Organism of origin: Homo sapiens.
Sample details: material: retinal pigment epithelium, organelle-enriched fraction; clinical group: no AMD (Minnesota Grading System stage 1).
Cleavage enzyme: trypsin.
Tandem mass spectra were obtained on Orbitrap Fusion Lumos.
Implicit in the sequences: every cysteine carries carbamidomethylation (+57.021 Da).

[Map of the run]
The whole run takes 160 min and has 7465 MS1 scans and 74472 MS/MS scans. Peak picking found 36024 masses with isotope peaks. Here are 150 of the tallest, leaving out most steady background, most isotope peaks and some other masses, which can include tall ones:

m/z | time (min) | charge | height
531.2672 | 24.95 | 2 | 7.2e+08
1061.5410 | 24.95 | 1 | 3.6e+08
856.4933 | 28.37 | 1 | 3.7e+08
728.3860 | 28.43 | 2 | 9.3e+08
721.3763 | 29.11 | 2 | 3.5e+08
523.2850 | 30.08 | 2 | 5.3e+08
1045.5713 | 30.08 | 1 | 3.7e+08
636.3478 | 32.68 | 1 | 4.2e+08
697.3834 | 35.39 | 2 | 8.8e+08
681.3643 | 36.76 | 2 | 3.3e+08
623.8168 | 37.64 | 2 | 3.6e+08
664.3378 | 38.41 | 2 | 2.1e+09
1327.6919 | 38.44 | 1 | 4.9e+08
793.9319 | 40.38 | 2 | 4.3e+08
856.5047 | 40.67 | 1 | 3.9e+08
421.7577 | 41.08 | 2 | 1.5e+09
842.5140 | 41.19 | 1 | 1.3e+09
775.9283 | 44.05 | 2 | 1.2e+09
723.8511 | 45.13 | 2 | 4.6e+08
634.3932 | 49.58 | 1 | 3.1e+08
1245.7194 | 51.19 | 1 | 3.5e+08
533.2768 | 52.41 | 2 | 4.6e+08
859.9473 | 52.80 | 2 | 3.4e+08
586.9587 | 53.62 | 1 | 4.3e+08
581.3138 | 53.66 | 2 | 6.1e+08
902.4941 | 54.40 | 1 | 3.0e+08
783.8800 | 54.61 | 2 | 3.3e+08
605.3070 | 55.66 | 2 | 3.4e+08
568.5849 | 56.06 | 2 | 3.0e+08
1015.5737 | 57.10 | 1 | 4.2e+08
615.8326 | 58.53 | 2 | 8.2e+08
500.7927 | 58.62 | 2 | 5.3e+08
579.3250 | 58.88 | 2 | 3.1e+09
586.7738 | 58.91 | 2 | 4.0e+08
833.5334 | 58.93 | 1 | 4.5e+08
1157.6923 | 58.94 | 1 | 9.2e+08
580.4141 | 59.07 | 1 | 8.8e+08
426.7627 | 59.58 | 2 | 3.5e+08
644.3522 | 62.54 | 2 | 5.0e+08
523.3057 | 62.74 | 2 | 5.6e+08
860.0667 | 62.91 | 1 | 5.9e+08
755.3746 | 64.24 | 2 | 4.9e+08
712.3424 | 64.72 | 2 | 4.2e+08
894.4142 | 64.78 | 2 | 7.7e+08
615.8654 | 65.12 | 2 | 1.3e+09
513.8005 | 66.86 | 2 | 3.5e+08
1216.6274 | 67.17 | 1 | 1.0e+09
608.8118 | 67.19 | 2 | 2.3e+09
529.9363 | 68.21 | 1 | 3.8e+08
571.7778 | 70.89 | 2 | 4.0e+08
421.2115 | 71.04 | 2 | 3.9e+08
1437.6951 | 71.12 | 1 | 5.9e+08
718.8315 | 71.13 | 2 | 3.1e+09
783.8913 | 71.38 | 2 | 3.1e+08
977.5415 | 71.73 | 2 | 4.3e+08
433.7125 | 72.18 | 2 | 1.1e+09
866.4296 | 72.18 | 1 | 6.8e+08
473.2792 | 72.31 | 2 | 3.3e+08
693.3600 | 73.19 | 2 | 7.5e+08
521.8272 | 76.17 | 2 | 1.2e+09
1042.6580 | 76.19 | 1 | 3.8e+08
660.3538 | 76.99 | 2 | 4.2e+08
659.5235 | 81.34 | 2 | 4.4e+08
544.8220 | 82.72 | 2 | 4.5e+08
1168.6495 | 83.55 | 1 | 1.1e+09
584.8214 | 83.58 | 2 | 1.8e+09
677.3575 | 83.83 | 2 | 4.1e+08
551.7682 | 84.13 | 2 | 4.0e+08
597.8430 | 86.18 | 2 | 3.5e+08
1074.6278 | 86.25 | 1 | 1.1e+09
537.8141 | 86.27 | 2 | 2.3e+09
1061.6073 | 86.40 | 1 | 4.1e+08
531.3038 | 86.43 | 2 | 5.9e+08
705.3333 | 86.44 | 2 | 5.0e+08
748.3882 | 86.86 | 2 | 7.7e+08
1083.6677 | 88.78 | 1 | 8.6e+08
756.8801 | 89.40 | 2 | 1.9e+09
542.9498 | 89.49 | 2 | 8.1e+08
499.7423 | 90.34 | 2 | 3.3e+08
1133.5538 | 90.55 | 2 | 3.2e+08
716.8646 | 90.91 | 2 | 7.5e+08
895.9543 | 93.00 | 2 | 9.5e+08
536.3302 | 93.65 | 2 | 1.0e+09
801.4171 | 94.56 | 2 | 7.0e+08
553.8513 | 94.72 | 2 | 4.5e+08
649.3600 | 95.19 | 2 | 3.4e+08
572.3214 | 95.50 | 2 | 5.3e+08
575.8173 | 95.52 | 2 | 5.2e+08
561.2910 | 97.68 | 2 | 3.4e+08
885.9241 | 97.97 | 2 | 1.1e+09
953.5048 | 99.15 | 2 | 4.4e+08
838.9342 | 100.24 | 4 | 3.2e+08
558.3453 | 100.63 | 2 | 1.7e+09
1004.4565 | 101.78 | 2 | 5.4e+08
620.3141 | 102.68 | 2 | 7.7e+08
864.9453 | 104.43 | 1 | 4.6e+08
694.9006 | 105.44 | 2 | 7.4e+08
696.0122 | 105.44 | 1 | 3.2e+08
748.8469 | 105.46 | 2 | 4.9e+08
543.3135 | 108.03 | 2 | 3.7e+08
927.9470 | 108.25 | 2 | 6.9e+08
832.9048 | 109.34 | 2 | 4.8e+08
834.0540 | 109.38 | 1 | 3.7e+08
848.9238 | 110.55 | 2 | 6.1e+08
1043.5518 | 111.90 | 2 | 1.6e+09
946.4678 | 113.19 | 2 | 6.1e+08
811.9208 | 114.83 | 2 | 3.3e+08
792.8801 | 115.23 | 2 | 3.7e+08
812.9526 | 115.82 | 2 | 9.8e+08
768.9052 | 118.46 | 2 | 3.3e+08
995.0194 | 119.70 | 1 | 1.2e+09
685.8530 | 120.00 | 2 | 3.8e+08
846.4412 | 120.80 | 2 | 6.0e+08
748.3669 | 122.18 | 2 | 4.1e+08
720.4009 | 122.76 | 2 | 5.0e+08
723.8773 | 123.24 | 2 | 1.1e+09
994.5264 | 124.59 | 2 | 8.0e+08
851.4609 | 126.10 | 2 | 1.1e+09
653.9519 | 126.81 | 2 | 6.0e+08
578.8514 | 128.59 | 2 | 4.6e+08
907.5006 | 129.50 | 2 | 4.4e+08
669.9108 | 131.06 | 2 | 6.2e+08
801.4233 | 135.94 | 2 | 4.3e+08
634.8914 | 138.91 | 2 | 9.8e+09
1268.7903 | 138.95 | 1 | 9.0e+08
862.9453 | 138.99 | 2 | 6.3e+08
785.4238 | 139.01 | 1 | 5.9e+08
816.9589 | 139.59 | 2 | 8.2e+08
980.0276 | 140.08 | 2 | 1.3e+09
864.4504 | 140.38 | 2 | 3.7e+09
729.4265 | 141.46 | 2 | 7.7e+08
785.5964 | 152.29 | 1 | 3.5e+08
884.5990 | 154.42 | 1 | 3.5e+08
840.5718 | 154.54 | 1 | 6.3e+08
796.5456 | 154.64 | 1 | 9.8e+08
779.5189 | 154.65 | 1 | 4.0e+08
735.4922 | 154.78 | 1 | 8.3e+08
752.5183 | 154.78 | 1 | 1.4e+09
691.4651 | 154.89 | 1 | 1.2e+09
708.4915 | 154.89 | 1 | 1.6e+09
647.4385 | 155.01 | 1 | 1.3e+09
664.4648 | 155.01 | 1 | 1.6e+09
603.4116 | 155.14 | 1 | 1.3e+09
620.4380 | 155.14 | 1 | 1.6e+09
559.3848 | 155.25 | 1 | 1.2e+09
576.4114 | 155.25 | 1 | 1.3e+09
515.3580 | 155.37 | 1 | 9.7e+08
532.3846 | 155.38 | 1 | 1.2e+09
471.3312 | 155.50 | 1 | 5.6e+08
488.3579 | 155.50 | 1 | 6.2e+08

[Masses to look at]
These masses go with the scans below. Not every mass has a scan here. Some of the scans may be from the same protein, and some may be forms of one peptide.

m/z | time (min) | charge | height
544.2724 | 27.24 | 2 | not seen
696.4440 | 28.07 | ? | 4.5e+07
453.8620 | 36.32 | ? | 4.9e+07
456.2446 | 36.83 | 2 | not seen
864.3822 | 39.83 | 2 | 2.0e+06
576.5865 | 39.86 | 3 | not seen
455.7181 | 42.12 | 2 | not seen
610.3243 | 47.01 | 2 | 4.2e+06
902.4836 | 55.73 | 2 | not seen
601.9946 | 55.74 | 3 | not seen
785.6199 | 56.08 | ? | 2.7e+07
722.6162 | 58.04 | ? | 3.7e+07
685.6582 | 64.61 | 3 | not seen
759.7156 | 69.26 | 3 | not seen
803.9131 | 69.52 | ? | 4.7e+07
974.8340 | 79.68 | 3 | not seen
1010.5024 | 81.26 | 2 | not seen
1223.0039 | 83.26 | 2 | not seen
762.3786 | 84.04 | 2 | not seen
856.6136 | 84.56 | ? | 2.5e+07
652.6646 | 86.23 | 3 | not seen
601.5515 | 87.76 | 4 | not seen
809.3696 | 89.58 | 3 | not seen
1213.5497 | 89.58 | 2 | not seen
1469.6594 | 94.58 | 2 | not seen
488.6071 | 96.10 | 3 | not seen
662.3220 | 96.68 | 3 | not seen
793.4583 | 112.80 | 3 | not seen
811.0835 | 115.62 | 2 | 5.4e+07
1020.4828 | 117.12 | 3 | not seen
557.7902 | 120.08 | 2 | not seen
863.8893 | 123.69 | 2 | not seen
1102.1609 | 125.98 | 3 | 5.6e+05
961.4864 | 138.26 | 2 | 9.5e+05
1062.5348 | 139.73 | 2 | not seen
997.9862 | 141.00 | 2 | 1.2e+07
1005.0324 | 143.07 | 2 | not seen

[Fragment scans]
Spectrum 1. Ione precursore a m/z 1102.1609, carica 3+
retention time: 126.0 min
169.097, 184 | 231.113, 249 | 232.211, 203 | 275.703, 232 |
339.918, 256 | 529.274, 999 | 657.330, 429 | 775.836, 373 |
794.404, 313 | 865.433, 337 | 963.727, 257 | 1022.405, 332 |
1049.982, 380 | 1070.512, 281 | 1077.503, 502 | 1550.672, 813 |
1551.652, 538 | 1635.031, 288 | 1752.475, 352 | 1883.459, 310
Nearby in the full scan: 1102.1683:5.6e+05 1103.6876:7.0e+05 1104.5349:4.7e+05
Labelled peaks: 529.274 y5, 657.330 y6 +Q, 794.404 y7 +H, 865.433 y8 +A, 1077.503 y10 +PD, 1550.672 y14, 775.836 y14^2, 231.113 b2-18, 169.097 internal PA
Candidates:
  FTFPALEEDVIYDDVPCESPDAHQPGAER, 60%
Protein: Rho guanine nucleotide exchange factor 10-like protein (ARHGEF10L, Q9HCE6), if the peptide is right

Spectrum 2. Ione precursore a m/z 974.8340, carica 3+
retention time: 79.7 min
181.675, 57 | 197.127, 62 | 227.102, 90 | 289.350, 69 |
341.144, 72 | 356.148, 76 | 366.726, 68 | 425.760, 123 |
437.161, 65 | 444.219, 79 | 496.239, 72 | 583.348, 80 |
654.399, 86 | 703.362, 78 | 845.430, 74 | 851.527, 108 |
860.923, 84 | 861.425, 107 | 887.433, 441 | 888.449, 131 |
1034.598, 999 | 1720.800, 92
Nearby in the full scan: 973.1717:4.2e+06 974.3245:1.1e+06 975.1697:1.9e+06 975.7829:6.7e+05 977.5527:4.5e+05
Labelled peaks: 583.348 y5, 654.399 y6 +A, 425.760 y8^2 +PV, 1034.598 y10 +PS, 341.144 b4-18, 197.127 internal PV
Candidates:
  ESAAQSKPKEELEMESIPSPVAPLPTR picked at isotope +1, 60%
Protein: Potassium voltage-gated channel subfamily B member 1 (KCNB1, Q14721), if the peptide is right

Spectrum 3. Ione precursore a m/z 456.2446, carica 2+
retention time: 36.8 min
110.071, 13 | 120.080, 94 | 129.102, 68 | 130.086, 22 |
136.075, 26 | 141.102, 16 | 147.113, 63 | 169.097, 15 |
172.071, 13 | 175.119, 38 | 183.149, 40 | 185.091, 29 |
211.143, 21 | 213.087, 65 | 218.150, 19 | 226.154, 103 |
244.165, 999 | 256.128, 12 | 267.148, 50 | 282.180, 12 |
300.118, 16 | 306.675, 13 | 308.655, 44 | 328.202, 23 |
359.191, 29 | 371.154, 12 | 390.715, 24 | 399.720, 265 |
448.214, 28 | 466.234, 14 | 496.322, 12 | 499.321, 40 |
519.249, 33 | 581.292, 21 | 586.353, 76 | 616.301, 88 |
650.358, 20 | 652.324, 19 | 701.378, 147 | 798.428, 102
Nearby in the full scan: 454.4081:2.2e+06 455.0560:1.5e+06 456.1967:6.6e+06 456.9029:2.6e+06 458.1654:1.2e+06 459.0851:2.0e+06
Labelled peaks: 147.113 y1 +K, 244.165 y2 +P, 581.292 b5, 129.102 y1-18, 130.086 y1-17, 226.154 y2-18, 466.234 b4-18, 185.091 internal PS
Candidates:
  EPKEPSPK, 90%
Protein: MYND-type zinc finger-containing chromatin reader ZMYND8 (ZMYND8, Q9ULU4)

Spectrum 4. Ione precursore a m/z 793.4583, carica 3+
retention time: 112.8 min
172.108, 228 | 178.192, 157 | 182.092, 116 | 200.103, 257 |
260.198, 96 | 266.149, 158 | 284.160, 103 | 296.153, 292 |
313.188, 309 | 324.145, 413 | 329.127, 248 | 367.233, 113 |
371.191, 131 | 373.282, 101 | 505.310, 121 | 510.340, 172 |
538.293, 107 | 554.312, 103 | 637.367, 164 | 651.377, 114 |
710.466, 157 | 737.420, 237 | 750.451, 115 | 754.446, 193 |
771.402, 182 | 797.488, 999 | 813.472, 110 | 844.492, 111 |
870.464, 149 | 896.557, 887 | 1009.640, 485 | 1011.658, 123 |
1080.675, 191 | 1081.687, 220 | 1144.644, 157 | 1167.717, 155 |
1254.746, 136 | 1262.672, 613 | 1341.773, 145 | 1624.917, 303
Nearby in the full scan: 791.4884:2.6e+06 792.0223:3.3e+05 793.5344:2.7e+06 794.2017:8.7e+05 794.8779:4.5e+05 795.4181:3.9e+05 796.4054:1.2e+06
Labelled peaks: 260.198 y2 +LK, 373.282 y3 +L, 510.340 y4 +H, 710.466 y6 +SL, 797.488 y7 +S, 896.557 y8 +V, 1009.640 y9 +L, 1080.675 y10 +A, 1167.717 y11 +S, 1254.746 y12 +S, 1341.773 y13 +S, 1624.917 y16 +PSV, 200.103 b2 +QA, 313.188 b3 +I, 754.446 b7, 182.092 b2-18, 637.367 b6-18, 737.420 b7-17, 554.312 b11-17^2, 172.108 a2, 266.149 internal VPS-18, 284.160 internal VPS, 371.191 internal PSVS, 1081.687 y10+i
Candidates:
  QAIVDKVPSVSSSALVSSLHLLK, 99%
Protein: Coatomer subunit gamma-1 (COPG1, Q9Y678)

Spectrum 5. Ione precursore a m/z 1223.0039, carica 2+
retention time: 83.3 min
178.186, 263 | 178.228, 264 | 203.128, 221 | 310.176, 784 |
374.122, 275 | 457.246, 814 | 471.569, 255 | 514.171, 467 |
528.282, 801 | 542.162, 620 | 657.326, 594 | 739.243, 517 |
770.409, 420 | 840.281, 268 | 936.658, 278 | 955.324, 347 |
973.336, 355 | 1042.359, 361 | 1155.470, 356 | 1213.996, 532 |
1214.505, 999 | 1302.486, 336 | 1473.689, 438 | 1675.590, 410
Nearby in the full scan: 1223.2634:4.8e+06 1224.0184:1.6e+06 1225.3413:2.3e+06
Labelled peaks: 310.176 y2 +YK, 457.246 y3 +F, 528.282 y4 +A, 657.326 y5 +E, 770.409 y6 +I, 542.162 b4, 973.336 b8, 1302.486 b11 +SLE, 1675.590 b14 +DEE, 739.243 b6-18, 955.324 b8-18, 1042.359 b9-18, 514.171 a4, 1213.996 precursor-18^2, 1214.505 precursor-17^2, 374.122 internal EDE
Candidates:
  ECDHSQTDSLEDEEIEAFYK, 90%
Protein: 1-phosphatidylinositol 4,5-bisphosphate phosphodiesterase delta-1 (PLCD1, P51178)

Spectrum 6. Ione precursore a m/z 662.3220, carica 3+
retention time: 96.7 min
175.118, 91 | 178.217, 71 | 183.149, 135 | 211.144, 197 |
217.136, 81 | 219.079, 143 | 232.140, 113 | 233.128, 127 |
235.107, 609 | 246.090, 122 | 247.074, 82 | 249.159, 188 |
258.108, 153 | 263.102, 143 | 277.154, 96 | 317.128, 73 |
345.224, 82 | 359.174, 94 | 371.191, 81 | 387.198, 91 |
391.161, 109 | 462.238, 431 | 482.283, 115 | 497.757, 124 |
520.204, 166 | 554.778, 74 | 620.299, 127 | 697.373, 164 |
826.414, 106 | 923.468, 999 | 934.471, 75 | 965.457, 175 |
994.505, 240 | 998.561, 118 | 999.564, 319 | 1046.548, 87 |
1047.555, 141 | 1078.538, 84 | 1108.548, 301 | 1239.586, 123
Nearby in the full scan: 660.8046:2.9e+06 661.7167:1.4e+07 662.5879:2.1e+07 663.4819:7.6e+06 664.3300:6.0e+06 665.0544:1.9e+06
Labelled peaks: 175.118 y1 +R, 232.140 y2 +G, 345.224 y3 +L, 482.283 y4 +H, 697.373 y6 +SQ, 826.414 y7 +E, 923.468 y8 +P, 462.238 y8^2, 994.505 y9 +A, 497.757 y9^2, 1108.548 y10 +N, 554.778 y10^2, 1239.586 y11 +M, 620.299 y11^2, 263.102 b2 +DF, 391.161 b3 +Q, 520.204 b4 +E, 235.107 a2, 246.090 internal MN, 258.108 internal QE, 317.128 internal MNA, 359.174 internal LMN, 371.191 internal QEL
Candidates:
  DFQELLMNAPESQHLGR, 99%
Protein: Retinal-specific phospholipid-transporting ATPase ABCA4 (ABCA4, P78363)

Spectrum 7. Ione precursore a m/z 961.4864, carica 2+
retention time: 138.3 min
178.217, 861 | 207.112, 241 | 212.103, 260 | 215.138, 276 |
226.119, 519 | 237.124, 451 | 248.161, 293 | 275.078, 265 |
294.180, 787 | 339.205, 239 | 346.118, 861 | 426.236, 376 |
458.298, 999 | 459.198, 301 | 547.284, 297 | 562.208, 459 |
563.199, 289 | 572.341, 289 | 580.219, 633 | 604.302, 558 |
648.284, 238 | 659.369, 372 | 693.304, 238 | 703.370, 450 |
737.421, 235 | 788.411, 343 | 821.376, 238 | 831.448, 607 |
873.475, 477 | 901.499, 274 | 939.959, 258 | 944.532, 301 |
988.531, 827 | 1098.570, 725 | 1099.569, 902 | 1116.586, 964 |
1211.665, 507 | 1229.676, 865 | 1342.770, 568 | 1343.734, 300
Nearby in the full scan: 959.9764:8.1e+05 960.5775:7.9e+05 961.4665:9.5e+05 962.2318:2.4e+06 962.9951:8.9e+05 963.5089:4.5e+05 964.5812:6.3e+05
Labelled peaks: 248.161 y2 +TK, 458.298 y4 +PL, 572.341 y5 +N, 659.369 y6 +S, 788.411 y7 +E, 901.499 y8 +L, 988.531 y9 +S, 1116.586 y10 +Q, 1229.676 y11 +I, 1342.770 y12 +L, 580.219 b5, 693.304 b6 +L, 1098.570 y10-18, 1099.569 y10-17, 1211.665 y11-18, 562.208 b5-18, 207.112 a2, 212.103 internal NP, 215.138 internal LT, 346.118 internal CNA, 426.236 internal NPLT
Candidates:
  SFCNALIQSLESNPLTK, 99%
Protein: Retinal-specific phospholipid-transporting ATPase ABCA4 (ABCA4, P78363)

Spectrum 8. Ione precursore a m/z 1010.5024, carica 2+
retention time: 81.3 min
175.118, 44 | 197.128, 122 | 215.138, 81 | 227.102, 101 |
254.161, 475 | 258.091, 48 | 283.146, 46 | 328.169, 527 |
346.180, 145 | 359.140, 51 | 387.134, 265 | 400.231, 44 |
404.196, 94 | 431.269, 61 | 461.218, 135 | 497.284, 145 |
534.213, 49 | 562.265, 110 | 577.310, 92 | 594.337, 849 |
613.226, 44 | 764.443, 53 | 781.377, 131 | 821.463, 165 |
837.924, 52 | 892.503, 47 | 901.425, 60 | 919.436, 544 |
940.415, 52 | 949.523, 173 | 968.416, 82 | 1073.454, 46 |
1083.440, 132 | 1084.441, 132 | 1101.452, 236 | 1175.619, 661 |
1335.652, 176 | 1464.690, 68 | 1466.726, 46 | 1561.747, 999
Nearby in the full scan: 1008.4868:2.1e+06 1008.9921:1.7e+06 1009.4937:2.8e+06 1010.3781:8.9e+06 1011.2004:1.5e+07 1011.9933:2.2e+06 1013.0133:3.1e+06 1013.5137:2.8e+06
Labelled peaks: 175.118 y1 +R, 400.231 y3 +PQ, 497.284 y4 +P, 594.337 y5 +P, 764.443 y7 +GL, 821.463 y8 +G, 892.503 y9 +A, 949.523 y10 +G, 1175.619 y12 +PE, 1335.652 y13 +C, 1464.690 y14 +E, 1561.747 y15 +P, 781.377 y15^2, 837.924 y16^2 +L, 215.138 b2 +LT, 346.180 b3 +M, 577.310 y5-17, 197.128 b2-18, 328.169 b3-18, 227.102 internal PE, 258.091 internal CP, 387.134 internal PEC, 613.226 internal PECPE
Candidates:
  LTMLPECPEGAGGLPPPQR, 99%
Protein: Retinal-specific phospholipid-transporting ATPase ABCA4 (ABCA4, P78363)

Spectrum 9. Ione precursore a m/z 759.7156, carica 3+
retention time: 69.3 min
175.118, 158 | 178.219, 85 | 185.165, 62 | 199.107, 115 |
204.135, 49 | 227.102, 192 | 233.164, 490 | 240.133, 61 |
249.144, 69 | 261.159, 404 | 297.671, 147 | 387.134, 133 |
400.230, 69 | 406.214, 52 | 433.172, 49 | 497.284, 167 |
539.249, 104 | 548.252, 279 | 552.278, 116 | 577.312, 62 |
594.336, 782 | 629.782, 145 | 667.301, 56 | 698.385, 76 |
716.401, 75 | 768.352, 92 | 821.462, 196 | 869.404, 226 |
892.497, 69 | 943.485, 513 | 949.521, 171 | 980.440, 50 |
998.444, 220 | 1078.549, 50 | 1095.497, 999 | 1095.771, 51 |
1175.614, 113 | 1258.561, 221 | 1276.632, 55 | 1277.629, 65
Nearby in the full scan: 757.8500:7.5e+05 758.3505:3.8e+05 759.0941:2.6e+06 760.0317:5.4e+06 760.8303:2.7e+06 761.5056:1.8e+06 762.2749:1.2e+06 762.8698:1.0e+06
Relative to scan 8, the neutral mass is about 257.13 Da heavier. Recurring here: scan 8's y1, y3, y4, y5, y8, y9, y10 and y12.
Labelled peaks: 175.118 y1 +R, 400.230 y3 +PQ, 497.284 y4 +P, 249.144 y4^2, 594.336 y5 +P, 297.671 y5^2, 821.462 y8 +GGL, 892.497 y9 +A, 949.521 y10 +G, 1175.614 y12 +PE, 716.401 b6, 577.312 y5-17, 240.133 b2-18, 698.385 b6-18, 387.134 internal PEC
Candidates:
  EKLTMLPECPEGAGGLPPPQR, 99%
Protein: Retinal-specific phospholipid-transporting ATPase ABCA4 (ABCA4, P78363)
Looks chimeric with: IFYPETTDVYDR (2+), giving 261.159 b2, 552.278 y4, 667.301 y5, 768.352 y6, 869.404 y7, 998.444 y8, 1095.497 y9, 1258.561 y10

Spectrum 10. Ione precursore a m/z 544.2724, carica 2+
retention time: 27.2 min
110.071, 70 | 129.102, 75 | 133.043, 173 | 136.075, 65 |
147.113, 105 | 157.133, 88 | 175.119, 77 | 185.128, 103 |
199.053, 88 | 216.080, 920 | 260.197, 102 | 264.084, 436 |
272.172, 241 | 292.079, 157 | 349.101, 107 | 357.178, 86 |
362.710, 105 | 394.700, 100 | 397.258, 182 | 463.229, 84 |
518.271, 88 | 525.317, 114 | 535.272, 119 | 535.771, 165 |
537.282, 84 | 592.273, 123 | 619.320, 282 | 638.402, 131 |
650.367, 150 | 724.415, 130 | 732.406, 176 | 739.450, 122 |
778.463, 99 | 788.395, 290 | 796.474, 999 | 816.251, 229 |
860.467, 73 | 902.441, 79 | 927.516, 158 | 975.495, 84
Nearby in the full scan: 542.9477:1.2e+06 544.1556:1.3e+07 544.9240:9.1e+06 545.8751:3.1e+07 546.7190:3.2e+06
Labelled peaks: 147.113 y1 +K, 260.197 y2 +L, 397.258 y3 +H, 525.317 y4 +Q, 638.402 y5 +I, 739.450 y6 +T, 796.474 y7 +G, 927.516 y8 +M, 292.079 b2 +CM, 349.101 b3 +G, 129.102 y1-18, 778.463 y7-18, 133.043 a1, 264.084 a2, 535.272 precursor-18^2, 110.071 imm(H)
Candidates:
  CMGTIQHLK, 99%
Protein: Retinal-specific phospholipid-transporting ATPase ABCA4 (ABCA4, P78363)

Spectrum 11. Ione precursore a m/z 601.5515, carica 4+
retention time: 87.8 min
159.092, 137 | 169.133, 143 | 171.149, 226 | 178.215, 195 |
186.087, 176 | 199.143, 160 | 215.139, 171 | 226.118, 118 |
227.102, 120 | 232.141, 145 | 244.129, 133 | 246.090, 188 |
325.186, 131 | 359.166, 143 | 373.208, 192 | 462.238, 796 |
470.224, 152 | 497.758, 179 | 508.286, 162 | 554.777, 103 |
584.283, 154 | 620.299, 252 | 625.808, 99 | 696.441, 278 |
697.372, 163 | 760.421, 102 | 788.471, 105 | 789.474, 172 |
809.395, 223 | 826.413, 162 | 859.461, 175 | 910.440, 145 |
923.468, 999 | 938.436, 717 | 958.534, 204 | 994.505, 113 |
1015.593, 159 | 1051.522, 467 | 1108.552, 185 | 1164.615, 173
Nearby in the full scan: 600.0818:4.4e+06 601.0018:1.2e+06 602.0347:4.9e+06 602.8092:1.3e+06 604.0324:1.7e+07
Compared with scan 6, this peptide measures about 418.23 Da heavier. Recurring here: scan 6's y7, y8, y8^2, y9, y9^2, y10, y10^2 and y11^2. Moved by the same mass: scan 6's b3 to 809.395 (b6 here), b4 to 938.436 (b7 here).
Labelled peaks: 232.141 y2 +GR, 697.372 y6, 826.413 y7 +E, 923.468 y8 +P, 462.238 y8^2, 994.505 y9 +A, 497.758 y9^2, 1108.552 y10 +N, 554.777 y10^2, 620.299 y11^2 +M, 809.395 b6, 938.436 b7 +E, 1051.522 b8 +L, 1164.615 b9 +L, 910.440 a7, 186.087 internal NA, 227.102 internal PE, 246.090 internal MN
Candidates:
  VYRDFQELLMNAPESQHLGR, 99%
Protein: Retinal-specific phospholipid-transporting ATPase ABCA4 (ABCA4, P78363)

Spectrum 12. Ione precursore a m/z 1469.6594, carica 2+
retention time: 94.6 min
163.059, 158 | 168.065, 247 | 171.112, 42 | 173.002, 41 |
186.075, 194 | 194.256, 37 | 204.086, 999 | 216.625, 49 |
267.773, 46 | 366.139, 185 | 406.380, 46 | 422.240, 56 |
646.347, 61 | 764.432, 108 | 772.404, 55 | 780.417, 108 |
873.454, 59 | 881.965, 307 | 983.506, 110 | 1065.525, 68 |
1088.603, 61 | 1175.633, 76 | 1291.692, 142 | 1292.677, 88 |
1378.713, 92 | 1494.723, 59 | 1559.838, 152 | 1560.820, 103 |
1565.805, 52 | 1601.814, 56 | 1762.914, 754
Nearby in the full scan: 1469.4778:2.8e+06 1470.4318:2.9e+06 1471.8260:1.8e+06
Labelled peaks: 422.240 y3 +FQK, 764.432 y6 +TQL, 1088.603 y9 +PNI, 1175.633 y10 +S, 646.347 y5-17, 171.112 a2, 168.065 HexNAc-2H2O oxonium, 186.075 HexNAc-H2O oxonium, 204.086 HexNAc oxonium, 366.139 HexHexNAc oxonium, 780.417 Y0^2, 881.965 Y1^2, 983.506 Y2^2, 1559.838 Y0, 1762.914 Y1
Candidates:
  TPSVSPN(HexNAc2Hex6)ITQLFQK, 90%
Protein: Retinal-specific phospholipid-transporting ATPase ABCA4 (ABCA4, P78363)

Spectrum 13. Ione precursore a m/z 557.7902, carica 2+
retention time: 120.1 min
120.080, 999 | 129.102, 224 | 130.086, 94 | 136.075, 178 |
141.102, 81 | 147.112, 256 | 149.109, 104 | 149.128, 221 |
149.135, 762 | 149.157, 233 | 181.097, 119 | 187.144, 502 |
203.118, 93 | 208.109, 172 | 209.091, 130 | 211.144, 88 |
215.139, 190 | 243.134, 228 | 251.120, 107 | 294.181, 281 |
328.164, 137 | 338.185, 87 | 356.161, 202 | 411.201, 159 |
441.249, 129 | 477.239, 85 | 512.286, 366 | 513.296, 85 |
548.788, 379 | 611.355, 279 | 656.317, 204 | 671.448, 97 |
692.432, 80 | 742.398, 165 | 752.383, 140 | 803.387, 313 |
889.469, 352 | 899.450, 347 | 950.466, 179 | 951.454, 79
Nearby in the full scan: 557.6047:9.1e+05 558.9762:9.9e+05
Labelled peaks: 147.112 y1 +K, 294.181 y2 +F, 441.249 y3 +F, 512.286 y4 +A, 611.355 y5 +V, 742.398 y6 +M, 889.469 y7 +F, 129.102 y1-18, 130.086 y1-17, 208.109 b2-18, 209.091 b2-17, 356.161 b3-17, 656.317 b6-18, 803.387 b7-18, 950.466 b8-18, 548.788 precursor-18^2, 120.080 imm(F)
Candidates:
  QPFMVAFFK, 99%
Protein: Bone morphogenetic protein 7 (BMP7, P18075) (or a close relative)

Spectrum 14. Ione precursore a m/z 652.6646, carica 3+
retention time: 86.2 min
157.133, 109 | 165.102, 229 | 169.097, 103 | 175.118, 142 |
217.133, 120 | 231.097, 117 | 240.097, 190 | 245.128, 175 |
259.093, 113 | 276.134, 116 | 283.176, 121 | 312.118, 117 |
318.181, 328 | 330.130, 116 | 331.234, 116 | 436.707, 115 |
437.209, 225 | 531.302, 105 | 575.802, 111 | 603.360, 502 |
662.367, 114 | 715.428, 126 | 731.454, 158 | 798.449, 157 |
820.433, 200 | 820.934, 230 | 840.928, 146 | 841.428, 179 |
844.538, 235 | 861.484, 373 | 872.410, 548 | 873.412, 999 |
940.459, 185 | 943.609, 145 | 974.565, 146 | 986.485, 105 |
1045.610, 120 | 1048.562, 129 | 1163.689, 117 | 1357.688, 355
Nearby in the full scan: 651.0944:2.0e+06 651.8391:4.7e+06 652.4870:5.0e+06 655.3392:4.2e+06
Labelled peaks: 175.118 y1 +R, 603.360 y5, 731.454 y6 +K, 844.538 y7 +L, 943.609 y8 +V, 1163.689 y10 +GY, 662.367 y11^2 +C, 840.928 y15^2, 276.134 b2 +FQ, 841.428 y15^2+i
Candidates:
  FQDNGACGYVLKPAFLR, 99%
Protein: 1-phosphatidylinositol 4,5-bisphosphate phosphodiesterase delta-1 (PLCD1, P51178)

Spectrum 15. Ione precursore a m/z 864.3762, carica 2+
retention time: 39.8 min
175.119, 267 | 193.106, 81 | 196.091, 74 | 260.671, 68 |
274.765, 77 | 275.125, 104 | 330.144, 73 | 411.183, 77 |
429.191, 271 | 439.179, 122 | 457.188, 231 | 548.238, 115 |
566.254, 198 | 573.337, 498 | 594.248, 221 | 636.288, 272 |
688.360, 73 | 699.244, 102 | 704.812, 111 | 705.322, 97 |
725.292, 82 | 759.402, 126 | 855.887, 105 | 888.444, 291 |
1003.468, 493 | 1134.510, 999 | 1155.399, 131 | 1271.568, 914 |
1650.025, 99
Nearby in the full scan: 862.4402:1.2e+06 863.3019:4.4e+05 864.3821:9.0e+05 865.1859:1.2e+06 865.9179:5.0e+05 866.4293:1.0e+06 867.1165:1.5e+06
Labelled peaks: 175.119 y1 +R, 573.337 y5, 688.360 y6 +D, 759.402 y7 +A, 888.444 y8 +E, 1003.468 y9 +D, 1134.510 y10 +M, 1271.568 y11 +H, 636.288 y11^2, 704.812 y12^2 +H, 457.188 b4, 594.248 b5 +H, 725.292 b6 +M, 330.144 y3-17, 439.179 b4-18, 429.191 a4, 566.254 a5, 275.125 internal HH
Candidates:
  MSTHHMDEADLLGDR, 99%
Protein: Retinal-specific phospholipid-transporting ATPase ABCA4 (ABCA4, P78363)

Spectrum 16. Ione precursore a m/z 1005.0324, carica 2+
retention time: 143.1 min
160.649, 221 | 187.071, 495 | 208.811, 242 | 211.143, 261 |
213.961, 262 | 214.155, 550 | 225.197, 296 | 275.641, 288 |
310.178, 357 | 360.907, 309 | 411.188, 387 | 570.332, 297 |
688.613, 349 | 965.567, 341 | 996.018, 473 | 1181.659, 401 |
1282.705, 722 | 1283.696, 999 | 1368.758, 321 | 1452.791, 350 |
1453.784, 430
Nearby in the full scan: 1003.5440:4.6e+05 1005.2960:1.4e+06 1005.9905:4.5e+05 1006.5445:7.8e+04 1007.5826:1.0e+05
Labelled peaks: 310.178 y2 +YK, 570.332 y4 +FL, 1181.659 y10, 1282.705 y11 +T, 1452.791 y13 +GI, 411.188 b4-17, 214.155 a2, 996.018 precursor-18^2, 187.071 internal GE, 1453.784 y13+i
Candidates:
  QLGEEGITAEAILNFLYK, 90%
Protein: Retinal-specific phospholipid-transporting ATPase ABCA4 (ABCA4, P78363)

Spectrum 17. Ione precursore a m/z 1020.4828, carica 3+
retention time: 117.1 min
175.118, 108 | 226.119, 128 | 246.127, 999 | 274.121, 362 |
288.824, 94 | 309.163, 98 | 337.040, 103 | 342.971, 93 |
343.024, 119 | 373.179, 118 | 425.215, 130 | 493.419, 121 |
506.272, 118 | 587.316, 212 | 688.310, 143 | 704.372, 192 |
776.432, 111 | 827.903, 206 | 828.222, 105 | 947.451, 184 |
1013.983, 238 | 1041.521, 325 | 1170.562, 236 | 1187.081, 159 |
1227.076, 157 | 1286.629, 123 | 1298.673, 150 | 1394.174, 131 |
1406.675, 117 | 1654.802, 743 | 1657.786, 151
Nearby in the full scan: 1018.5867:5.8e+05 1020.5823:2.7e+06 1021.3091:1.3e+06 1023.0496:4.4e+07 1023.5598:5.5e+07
Labelled peaks: 175.118 y1 +R, 587.316 y5, 1041.521 y9, 1170.562 y10 +E, 1298.673 y11 +K, 1654.802 y14 +PQM, 827.903 y14^2, 1013.983 y18^2, 1286.629 y23^2, 274.121 b2 +CI, 688.310 b6, 246.127 a2, 226.119 internal PQ
Candidates:
  CIVDEAMLTGESVPQMKEPIEDLSPDR, 90%
Protein: Endoplasmic reticulum transmembrane helix translocase (ATP13A1, Q9HD20)

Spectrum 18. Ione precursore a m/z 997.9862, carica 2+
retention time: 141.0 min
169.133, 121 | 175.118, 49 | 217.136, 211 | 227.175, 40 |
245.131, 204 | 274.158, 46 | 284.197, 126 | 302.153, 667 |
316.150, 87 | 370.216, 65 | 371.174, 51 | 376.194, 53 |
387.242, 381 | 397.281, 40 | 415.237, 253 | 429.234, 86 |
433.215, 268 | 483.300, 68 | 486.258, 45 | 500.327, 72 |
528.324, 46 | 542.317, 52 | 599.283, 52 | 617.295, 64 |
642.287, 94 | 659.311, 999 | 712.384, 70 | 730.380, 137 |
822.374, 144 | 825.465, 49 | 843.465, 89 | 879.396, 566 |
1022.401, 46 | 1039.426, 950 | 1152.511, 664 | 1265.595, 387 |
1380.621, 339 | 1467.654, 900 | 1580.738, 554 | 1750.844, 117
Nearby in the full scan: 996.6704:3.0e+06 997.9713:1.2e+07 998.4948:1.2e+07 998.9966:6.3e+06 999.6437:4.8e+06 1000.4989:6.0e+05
Labelled peaks: 175.118 y1 +R, 376.194 y4 +GGS, 433.215 y5 +G, 659.311 y7 +PE, 822.374 y8 +Y, 879.396 y9 +G, 1039.426 y10 +C, 1152.511 y11 +L, 1265.595 y12 +L, 1380.621 y13 +D, 1467.654 y14 +S, 1580.738 y15 +L, 1750.844 y17 +GI, 245.131 b2 +LM, 302.153 b3 +G, 415.237 b4 +I, 528.324 b5 +L, 730.380 b7 +SD, 843.465 b8 +L, 642.287 y7-17, 1022.401 y10-17, 217.136 a2, 274.158 a3, 387.242 a4, 500.327 a5, 227.175 internal IL, 284.197 internal GIL, 316.150 internal LSD, 429.234 internal ILSD
Candidates:
  LMGILSDLLCGYPEGGGSR, 99%
Protein: Retinal-specific phospholipid-transporting ATPase ABCA4 (ABCA4, P78363)

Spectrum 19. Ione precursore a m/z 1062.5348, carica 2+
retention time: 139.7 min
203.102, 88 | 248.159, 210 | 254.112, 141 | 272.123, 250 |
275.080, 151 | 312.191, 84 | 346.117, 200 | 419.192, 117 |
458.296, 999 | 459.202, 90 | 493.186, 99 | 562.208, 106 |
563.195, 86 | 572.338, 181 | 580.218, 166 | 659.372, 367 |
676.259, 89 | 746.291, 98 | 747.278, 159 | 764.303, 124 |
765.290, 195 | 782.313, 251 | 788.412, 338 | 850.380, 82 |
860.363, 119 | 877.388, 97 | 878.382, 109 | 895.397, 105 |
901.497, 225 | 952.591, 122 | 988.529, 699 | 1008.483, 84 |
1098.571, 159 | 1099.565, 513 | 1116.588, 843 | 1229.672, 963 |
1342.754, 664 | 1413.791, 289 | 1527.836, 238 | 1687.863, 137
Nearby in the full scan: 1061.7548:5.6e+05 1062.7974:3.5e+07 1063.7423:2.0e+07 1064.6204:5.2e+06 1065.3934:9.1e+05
Against scan 7, this peptide measures about 202.10 Da heavier. The peaks in common include scan 7's y5, y6, y7, y8, y9, y10, y11 and y12. Shifted by that mass: that scan's b5 to 782.313 (b7 here), b6 to 895.397 (b8 here).
Labelled peaks: 248.159 y2 +TK, 458.296 y4 +PL, 572.338 y5 +N, 659.372 y6 +S, 788.412 y7 +E, 901.497 y8 +L, 988.529 y9 +S, 1116.588 y10 +Q, 1229.672 y11 +I, 1342.754 y12 +L, 1413.791 y13 +A, 1527.836 y14 +N, 1687.863 y15 +C, 203.102 b2 +TT, 782.313 b7, 895.397 b8 +L, 1008.483 b9 +I, 1098.571 y10-18, 1099.565 y10-17, 272.123 b3-18, 419.192 b4-18, 764.303 b7-18, 765.290 b7-17, 877.388 b8-18, 275.080 internal CN, 312.191 internal PLT, 346.117 internal CNA, 459.202 internal CNAL, 493.186 internal FCNA
Candidates:
  TTSFCNALIQSLESNPLTK, 99%
Protein: Retinal-specific phospholipid-transporting ATPase ABCA4 (ABCA4, P78363)

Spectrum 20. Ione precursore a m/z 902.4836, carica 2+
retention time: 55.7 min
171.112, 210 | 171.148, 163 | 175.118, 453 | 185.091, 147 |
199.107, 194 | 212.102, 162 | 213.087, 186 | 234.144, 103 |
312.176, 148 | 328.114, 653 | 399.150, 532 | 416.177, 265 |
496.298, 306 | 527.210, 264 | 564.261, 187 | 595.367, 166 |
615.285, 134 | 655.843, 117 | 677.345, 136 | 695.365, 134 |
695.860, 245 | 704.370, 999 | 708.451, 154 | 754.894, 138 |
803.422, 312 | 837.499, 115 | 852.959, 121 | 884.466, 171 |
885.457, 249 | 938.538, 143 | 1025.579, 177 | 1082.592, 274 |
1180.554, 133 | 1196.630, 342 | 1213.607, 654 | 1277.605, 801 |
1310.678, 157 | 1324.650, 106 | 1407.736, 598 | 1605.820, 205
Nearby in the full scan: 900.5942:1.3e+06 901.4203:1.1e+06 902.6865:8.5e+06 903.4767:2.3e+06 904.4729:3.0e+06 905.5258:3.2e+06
Labelled peaks: 175.118 y1 +R, 312.176 y2 +H, 496.298 y4 +AL, 595.367 y5 +V, 708.451 y6 +L, 837.499 y7 +E, 938.538 y8 +T, 1025.579 y9 +S, 1082.592 y10 +G, 1196.630 y11 +N, 1310.678 y12 +N, 655.843 y12^2, 1407.736 y13 +P, 704.370 y13^2, 754.894 y14^2 +T, 1605.820 y15 +P, 803.422 y15^2, 852.959 y16^2 +V, 695.365 y13-18^2, 695.860 y13-17^2, 171.148 a2, 171.112 internal VA, 199.107 internal PT, 212.102 internal PN
Candidates:
  VVPTPNNGSTELVALHR, 99%
Protein: Endoplasmic reticulum transmembrane helix translocase (ATP13A1, Q9HD20)

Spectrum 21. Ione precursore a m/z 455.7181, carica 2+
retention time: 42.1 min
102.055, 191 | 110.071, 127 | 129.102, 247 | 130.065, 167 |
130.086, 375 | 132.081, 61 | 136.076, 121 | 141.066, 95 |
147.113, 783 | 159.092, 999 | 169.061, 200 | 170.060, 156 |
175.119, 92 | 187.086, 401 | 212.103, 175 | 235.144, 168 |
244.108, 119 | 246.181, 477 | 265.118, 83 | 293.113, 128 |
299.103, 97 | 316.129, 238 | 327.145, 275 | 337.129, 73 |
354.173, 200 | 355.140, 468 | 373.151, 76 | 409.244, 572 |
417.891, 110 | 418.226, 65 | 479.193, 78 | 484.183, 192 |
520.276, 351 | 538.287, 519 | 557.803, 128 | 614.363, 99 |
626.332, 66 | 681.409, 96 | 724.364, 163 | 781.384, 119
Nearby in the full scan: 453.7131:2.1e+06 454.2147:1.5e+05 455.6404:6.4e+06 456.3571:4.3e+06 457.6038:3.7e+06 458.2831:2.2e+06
Labelled peaks: 147.113 y1 +K, 246.181 y2 +V, 409.244 y3 +Y, 538.287 y4 +E, 724.364 y5 +W, 781.384 y6 +G, 373.151 b3 +EGW, 129.102 y1-18, 130.086 y1-17, 520.276 y4-18, 354.173 y5-17^2, 169.061 b2-18, 355.140 b3-18, 484.183 b4-18, 102.055 a1, 244.108 internal GW, 265.118 internal EY-28, 293.113 internal EY, 316.129 internal WE, 479.193 internal WEY, 136.076 imm(Y), 159.092 imm(W)
Candidates:
  EGWEYVK, 99%
Protein: MICOS complex subunit MIC13 (MICOS13, Q5XKP0)

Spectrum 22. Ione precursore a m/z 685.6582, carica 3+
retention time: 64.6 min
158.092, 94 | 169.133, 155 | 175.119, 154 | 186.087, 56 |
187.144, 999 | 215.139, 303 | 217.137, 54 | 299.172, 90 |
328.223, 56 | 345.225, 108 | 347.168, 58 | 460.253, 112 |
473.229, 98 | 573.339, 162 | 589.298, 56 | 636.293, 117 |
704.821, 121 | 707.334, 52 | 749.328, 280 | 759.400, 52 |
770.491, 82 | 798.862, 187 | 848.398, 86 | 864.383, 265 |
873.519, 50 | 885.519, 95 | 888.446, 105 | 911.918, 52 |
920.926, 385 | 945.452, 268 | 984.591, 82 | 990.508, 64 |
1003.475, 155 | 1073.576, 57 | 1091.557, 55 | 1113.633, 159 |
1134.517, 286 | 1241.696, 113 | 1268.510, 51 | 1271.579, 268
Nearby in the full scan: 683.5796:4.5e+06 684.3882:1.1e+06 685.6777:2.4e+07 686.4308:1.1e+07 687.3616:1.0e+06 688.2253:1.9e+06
Relative to scan 15, this peptide measures about 327.21 Da heavier. The peaks in common include that scan's y5, y7, y8, y9, y10, y11, y11^2 and y12^2.
Labelled peaks: 175.119 y1 +R, 347.168 y3 +GD, 460.253 y4 +L, 573.339 y5 +L, 759.400 y7 +AD, 888.446 y8 +E, 1003.475 y9 +D, 1134.517 y10 +M, 1271.579 y11 +H, 636.293 y11^2, 704.821 y12^2 +H, 798.862 y14^2 +ST, 864.383 y15^2 +M, 920.926 y16^2 +I, 215.139 b2 +TI, 328.223 b3 +I, 158.092 y1-17, 911.918 y16-18^2, 187.144 a2
Candidates:
  TIIMSTHHMDEADLLGDR, 99%
Protein: Retinal-specific phospholipid-transporting ATPase ABCA4 (ABCA4, P78363)
Looks chimeric with: NALVSHLDGTTPVCEDIGR (3+), giving 186.087 b2, 299.172 b3, 345.225 y3, 589.298 y5, 749.328 y6, 848.398 y7, 945.452 y8

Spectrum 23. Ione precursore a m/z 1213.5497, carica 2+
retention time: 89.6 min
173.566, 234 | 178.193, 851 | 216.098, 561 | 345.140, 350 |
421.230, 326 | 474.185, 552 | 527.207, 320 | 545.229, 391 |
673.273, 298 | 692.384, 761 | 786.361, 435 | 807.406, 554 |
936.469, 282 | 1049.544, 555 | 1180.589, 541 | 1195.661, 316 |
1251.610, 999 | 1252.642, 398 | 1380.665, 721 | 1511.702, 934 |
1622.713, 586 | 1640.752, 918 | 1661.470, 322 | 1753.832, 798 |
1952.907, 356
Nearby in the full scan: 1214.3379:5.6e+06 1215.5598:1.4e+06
Labelled peaks: 421.230 y3 +HHK, 692.384 y6 +TGL, 807.406 y7 +D, 936.469 y8 +E, 1049.544 y9 +L, 1180.589 y10 +M, 1251.610 y11 +A, 1380.665 y12 +E, 1511.702 y13 +M, 1640.752 y14 +E, 1753.832 y15 +L, 1952.907 y17 +AQ, 216.098 b2 +SQ, 345.140 b3 +E, 474.185 b4 +E, 545.229 b5 +A, 673.273 b6 +Q, 786.361 b7 +L, 1622.713 y14-18, 527.207 b5-18
Candidates:
  SQEEAQLEMEAMLEDTGLHHK, 99%
Protein: Retinal-specific phospholipid-transporting ATPase ABCA4 (ABCA4, P78363)

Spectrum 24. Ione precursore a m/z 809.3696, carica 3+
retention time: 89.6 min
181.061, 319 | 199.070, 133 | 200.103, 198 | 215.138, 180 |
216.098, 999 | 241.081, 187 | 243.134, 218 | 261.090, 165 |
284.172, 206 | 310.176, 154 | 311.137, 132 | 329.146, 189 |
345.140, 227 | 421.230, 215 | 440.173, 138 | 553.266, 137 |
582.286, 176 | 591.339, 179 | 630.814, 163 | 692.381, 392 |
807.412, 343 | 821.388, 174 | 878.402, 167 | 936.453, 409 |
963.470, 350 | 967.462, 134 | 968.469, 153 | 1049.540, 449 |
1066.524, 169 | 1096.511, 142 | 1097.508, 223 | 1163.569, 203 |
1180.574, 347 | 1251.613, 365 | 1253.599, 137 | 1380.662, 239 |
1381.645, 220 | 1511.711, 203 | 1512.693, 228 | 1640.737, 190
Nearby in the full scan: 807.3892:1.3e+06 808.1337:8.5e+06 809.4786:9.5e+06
The same neutral mass as scan 23, at another charge and at about the same time. Recurring here: scan 23's y7, y8, y9, y10, y11, y12, y13 and y14.
Labelled peaks: 284.172 y2 +HK, 421.230 y3 +H, 591.339 y5 +GL, 692.381 y6 +T, 807.412 y7 +D, 936.453 y8 +E, 1049.540 y9 +L, 1180.574 y10 +M, 1251.613 y11 +A, 1380.662 y12 +E, 1511.711 y13 +M, 1640.737 y14 +E, 216.098 b2 +SQ, 345.140 b3 +E, 582.286 y10-17^2, 199.070 b2-17, 200.103 internal AQ, 215.138 internal LE-28, 243.134 internal LE, 261.090 internal EM, 311.137 internal EAQ-18, 329.146 internal EAQ
Candidates:
  SQEEAQLEMEAMLEDTGLHHK, 99%
Protein: Retinal-specific phospholipid-transporting ATPase ABCA4 (ABCA4, P78363)

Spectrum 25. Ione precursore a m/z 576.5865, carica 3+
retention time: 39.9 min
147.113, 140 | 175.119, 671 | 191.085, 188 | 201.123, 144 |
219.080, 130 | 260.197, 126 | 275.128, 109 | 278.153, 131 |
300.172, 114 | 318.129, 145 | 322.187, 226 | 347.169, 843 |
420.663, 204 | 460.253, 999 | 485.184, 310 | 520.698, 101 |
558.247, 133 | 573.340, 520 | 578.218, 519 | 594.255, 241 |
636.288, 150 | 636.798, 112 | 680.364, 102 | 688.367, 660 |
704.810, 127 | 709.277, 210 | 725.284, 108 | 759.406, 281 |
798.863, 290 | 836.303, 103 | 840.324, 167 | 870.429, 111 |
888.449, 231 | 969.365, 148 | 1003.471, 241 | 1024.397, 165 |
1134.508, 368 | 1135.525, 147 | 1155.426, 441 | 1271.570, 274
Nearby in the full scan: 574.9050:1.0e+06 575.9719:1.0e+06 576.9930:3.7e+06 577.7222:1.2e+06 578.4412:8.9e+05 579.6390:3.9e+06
The same neutral mass as scan 15, in a different charge state and at about the same time. Shared peaks include scan 15's y6, y7, y8, y9, y10, y11, y11^2 and y12^2.
Labelled peaks: 175.119 y1 +R, 347.169 y3 +GD, 460.253 y4 +L, 573.340 y5 +L, 688.367 y6 +D, 759.406 y7 +A, 888.449 y8 +E, 1003.471 y9 +D, 1134.508 y10 +M, 1271.570 y11 +H, 636.288 y11^2, 704.810 y12^2 +H, 798.863 y14^2 +ST, 219.080 b2 +MS, 594.255 b5 +THH, 725.284 b6 +M, 840.324 b7 +D, 420.663 b7^2, 969.365 b8 +E, 485.184 b8^2, 520.698 b9^2 +A, 1155.426 b10 +D, 578.218 b10^2, 870.429 y8-18, 191.085 a2, 275.128 internal HH
Candidates:
  MSTHHMDEADLLGDR, 99%
Protein: Retinal-specific phospholipid-transporting ATPase ABCA4 (ABCA4, P78363)

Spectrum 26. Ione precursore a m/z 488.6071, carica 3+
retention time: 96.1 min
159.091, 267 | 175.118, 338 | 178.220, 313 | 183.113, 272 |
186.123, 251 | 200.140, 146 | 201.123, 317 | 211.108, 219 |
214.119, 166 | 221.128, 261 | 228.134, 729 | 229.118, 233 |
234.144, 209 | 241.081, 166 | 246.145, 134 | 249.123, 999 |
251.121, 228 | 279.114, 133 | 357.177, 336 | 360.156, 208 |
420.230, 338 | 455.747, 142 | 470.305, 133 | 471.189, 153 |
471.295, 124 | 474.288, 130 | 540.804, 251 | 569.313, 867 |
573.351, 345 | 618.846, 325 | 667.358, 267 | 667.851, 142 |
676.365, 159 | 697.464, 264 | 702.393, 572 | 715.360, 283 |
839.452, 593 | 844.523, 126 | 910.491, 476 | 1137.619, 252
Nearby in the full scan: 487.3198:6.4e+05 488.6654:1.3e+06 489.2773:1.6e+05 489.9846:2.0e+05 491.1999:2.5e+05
Labelled peaks: 175.118 y1 +R, 474.288 y3 +LW, 573.351 y4 +V, 702.393 y5 +E, 839.452 y6 +H, 420.230 y6^2, 910.491 y7 +A, 455.747 y7^2, 540.804 y9^2 +GL, 1137.619 y10 +G, 569.313 y10^2, 618.846 y11^2 +V, 228.134 b2 +LN, 667.358 y12-17^2, 211.108 b2-17, 200.140 a2, 186.123 internal NV-28, 201.123 internal EV-28, 214.119 internal NV, 229.118 internal EV, 159.091 imm(W)
Candidates:
  LNVGGLAHEVLWR, 99%
Protein: Potassium voltage-gated channel subfamily B member 1 (KCNB1, Q14721)

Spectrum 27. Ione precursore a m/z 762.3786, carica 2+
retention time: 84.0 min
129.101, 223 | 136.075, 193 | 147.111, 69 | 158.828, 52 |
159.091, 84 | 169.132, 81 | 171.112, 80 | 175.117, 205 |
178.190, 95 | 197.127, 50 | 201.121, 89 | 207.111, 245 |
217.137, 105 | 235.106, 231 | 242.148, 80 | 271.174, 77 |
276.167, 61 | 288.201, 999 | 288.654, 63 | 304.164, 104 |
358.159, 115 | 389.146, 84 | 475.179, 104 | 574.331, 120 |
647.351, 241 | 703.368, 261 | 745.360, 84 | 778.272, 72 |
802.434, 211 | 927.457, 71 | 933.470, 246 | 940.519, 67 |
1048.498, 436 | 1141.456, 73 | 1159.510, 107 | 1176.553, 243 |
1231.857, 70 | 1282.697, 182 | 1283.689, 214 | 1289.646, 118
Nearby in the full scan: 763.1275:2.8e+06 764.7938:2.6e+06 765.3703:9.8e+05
Labelled peaks: 175.117 y1 +R, 276.167 y2 +T, 574.331 y5 +QGI, 703.368 y6 +E, 802.434 y7 +V, 933.470 y8 +M, 1048.498 y9 +D, 1176.553 y10 +Q, 1289.646 y11 +L, 235.106 b2 +AY, 1159.510 y10-17, 207.111 a2, 171.112 internal GI, 242.148 internal LQ, 475.179 internal DMVE, 136.075 imm(Y)
Candidates:
  AYLQDMVEQGITR, 99%
Protein: Retinal-specific phospholipid-transporting ATPase ABCA4 (ABCA4, P78363)

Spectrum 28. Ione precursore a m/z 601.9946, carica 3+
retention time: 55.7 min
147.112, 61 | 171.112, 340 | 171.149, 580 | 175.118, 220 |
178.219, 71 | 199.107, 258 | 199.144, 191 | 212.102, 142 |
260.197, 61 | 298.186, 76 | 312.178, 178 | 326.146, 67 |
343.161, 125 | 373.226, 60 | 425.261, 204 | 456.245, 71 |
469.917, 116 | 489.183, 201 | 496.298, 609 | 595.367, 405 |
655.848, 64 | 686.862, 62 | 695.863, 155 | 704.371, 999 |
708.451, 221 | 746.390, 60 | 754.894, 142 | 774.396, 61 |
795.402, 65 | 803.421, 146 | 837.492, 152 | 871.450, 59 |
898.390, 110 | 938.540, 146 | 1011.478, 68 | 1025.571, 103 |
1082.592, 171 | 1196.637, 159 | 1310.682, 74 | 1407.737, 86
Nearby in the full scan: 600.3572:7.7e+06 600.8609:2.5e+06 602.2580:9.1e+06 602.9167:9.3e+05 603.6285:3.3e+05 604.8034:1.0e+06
The same neutral mass as scan 20, at another charge and at about the same time. Recurring here: scan 20's y10, y11, y12, y12^2, y13, y13^2, y14^2 and y15^2.
Labelled peaks: 175.118 y1 +R, 312.178 y2 +H, 425.261 y3 +L, 496.298 y4 +A, 595.367 y5 +V, 298.186 y5^2, 708.451 y6 +L, 837.492 y7 +E, 938.540 y8 +T, 1025.571 y9 +S, 1082.592 y10 +G, 1196.637 y11 +N, 1310.682 y12 +N, 655.848 y12^2, 1407.737 y13 +P, 704.371 y13^2, 754.894 y14^2 +T, 803.421 y15^2 +P, 199.144 b2 +VV, 695.863 y13-17^2, 171.149 a2, 171.112 internal VA, 199.107 internal PT, 212.102 internal PN, 326.146 internal PNN
Candidates:
  VVPTPNNGSTELVALHR, 99%
Protein: Endoplasmic reticulum transmembrane helix translocase (ATP13A1, Q9HD20)

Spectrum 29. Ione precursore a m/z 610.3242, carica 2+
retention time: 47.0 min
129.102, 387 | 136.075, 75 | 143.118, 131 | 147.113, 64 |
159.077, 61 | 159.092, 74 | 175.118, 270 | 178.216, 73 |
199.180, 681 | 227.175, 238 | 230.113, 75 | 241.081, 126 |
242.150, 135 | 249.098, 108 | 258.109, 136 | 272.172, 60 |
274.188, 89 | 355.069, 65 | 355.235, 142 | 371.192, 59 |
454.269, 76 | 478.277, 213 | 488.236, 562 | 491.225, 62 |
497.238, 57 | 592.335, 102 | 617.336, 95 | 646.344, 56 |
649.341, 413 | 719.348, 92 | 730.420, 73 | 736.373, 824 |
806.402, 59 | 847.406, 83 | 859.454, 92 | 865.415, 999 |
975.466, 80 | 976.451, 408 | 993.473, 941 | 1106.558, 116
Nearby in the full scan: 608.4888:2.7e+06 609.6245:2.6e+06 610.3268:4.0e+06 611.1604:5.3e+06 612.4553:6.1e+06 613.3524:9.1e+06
Labelled peaks: 175.118 y1 +R, 274.188 y2 +V, 478.277 y4 +GF, 649.341 y6 +GN, 736.373 y7 +S, 865.415 y8 +E, 993.473 y9 +Q, 497.238 y9^2, 1106.558 y10 +L, 227.175 b2 +LL, 355.235 b3 +Q, 719.348 y7-17, 847.406 y8-18, 975.466 y9-18, 976.451 y9-17, 488.236 y9-18^2, 199.180 a2, 230.113 internal QE-28, 242.150 internal LQ, 258.109 internal QE, 371.192 internal LQE
Candidates:
  LLQESGNGFVR, 99%
Protein: 1-phosphatidylinositol 4,5-bisphosphate phosphodiesterase delta-1 (PLCD1, P51178)

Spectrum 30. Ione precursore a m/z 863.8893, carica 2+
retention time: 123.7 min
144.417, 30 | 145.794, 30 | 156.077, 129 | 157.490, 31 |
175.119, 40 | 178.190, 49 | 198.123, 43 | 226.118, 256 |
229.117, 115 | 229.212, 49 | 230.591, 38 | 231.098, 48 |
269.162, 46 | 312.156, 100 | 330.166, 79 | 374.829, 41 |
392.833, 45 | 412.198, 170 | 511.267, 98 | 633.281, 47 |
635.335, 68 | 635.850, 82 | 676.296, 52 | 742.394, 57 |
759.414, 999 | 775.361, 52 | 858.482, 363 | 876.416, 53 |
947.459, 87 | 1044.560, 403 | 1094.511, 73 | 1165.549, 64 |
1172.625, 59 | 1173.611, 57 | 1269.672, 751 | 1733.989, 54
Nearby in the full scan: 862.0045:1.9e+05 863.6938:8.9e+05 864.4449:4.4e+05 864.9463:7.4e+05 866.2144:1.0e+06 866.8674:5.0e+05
Labelled peaks: 156.077 y1 +H, 269.162 y2 +L, 676.296 y5 +EDY, 775.361 y6 +V, 876.416 y7 +T, 947.459 y8 +A, 1094.511 y9 +F, 1165.549 y10 +A
Candidates:
  SGIGSCAFATVEDYLH, 90%
Protein: Ran-binding protein 9 (RANBP9, Q96S59)

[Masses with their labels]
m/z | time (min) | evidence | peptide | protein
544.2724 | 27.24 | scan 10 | CMGTIQHLK | ABCA4
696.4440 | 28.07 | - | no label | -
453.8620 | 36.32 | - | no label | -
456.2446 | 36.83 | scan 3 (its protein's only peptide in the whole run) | EPKEPSPK | ZMYND8 (rests on one peptide)
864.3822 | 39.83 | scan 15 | MSTHHMDEADLLGDR | ABCA4
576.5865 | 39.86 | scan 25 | MSTHHMDEADLLGDR | ABCA4
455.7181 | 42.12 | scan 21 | EGWEYVK | MICOS13
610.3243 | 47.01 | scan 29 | LLQESGNGFVR | PLCD1
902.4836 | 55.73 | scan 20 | VVPTPNNGSTELVALHR | ATP13A1
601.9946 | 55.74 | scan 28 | VVPTPNNGSTELVALHR | ATP13A1
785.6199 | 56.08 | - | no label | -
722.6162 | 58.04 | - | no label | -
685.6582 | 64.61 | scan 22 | TIIMSTHHMDEADLLGDR | ABCA4
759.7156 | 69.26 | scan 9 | EKLTMLPECPEGAGGLPPPQR | ABCA4
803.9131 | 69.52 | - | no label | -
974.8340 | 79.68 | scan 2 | ESAAQSKPKEELEMESIPSPVAPLPTR picked at isotope +1 (uncertain) | KCNB1, if the peptide is right
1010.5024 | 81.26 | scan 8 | LTMLPECPEGAGGLPPPQR | ABCA4
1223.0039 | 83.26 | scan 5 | ECDHSQTDSLEDEEIEAFYK | PLCD1
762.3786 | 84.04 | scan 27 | AYLQDMVEQGITR | ABCA4
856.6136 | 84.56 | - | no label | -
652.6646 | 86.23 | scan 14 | FQDNGACGYVLKPAFLR | PLCD1
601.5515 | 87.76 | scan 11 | VYRDFQELLMNAPESQHLGR | ABCA4
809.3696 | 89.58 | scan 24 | SQEEAQLEMEAMLEDTGLHHK | ABCA4
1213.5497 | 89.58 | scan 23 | SQEEAQLEMEAMLEDTGLHHK | ABCA4
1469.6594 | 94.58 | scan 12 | TPSVSPN(HexNAc2Hex6)ITQLFQK | ABCA4
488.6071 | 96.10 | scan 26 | LNVGGLAHEVLWR | KCNB1
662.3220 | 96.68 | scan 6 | DFQELLMNAPESQHLGR | ABCA4
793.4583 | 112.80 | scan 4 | QAIVDKVPSVSSSALVSSLHLLK | COPG1
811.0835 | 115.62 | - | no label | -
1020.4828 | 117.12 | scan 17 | CIVDEAMLTGESVPQMKEPIEDLSPDR | ATP13A1
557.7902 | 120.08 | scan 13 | QPFMVAFFK | BMP7 (or a close relative)
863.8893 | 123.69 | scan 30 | SGIGSCAFATVEDYLH | RANBP9
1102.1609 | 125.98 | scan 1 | FTFPALEEDVIYDDVPCESPDAHQPGAER (uncertain) | ARHGEF10L, if the peptide is right
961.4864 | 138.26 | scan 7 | SFCNALIQSLESNPLTK | ABCA4
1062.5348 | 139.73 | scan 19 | TTSFCNALIQSLESNPLTK | ABCA4
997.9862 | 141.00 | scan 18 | LMGILSDLLCGYPEGGGSR | ABCA4
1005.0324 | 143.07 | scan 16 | QLGEEGITAEAILNFLYK | ABCA4

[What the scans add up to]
- Scans 5, 14 and 29: 3 peptides of 1-phosphatidylinositol 4,5-bisphosphate phosphodiesterase delta-1 (PLCD1, P51178). These scans cover residues 187-206, 531-541 and 593-609 of its 756 residues.
- Scans 6, 7, 8, 9, 10, 11, 12, 15, 16, 18, 19, 22, 23, 24, 25 and 27: 14 peptides of Retinal-specific phospholipid-transporting ATPase ABCA4 (ABCA4, P78363). These scans cover residues 105-124, 315-333, 366-384, 467-484, 609-621, 1034-1054, 1112-1129, 1463-1476, 1494-1514 and 2150-2158 of its 2273 residues.
- Scans 17, 20 and 28: 2 peptides of Endoplasmic reticulum transmembrane helix translocase (ATP13A1, Q9HD20). These scans cover residues 144-160 and 345-371 of its 1204 residues.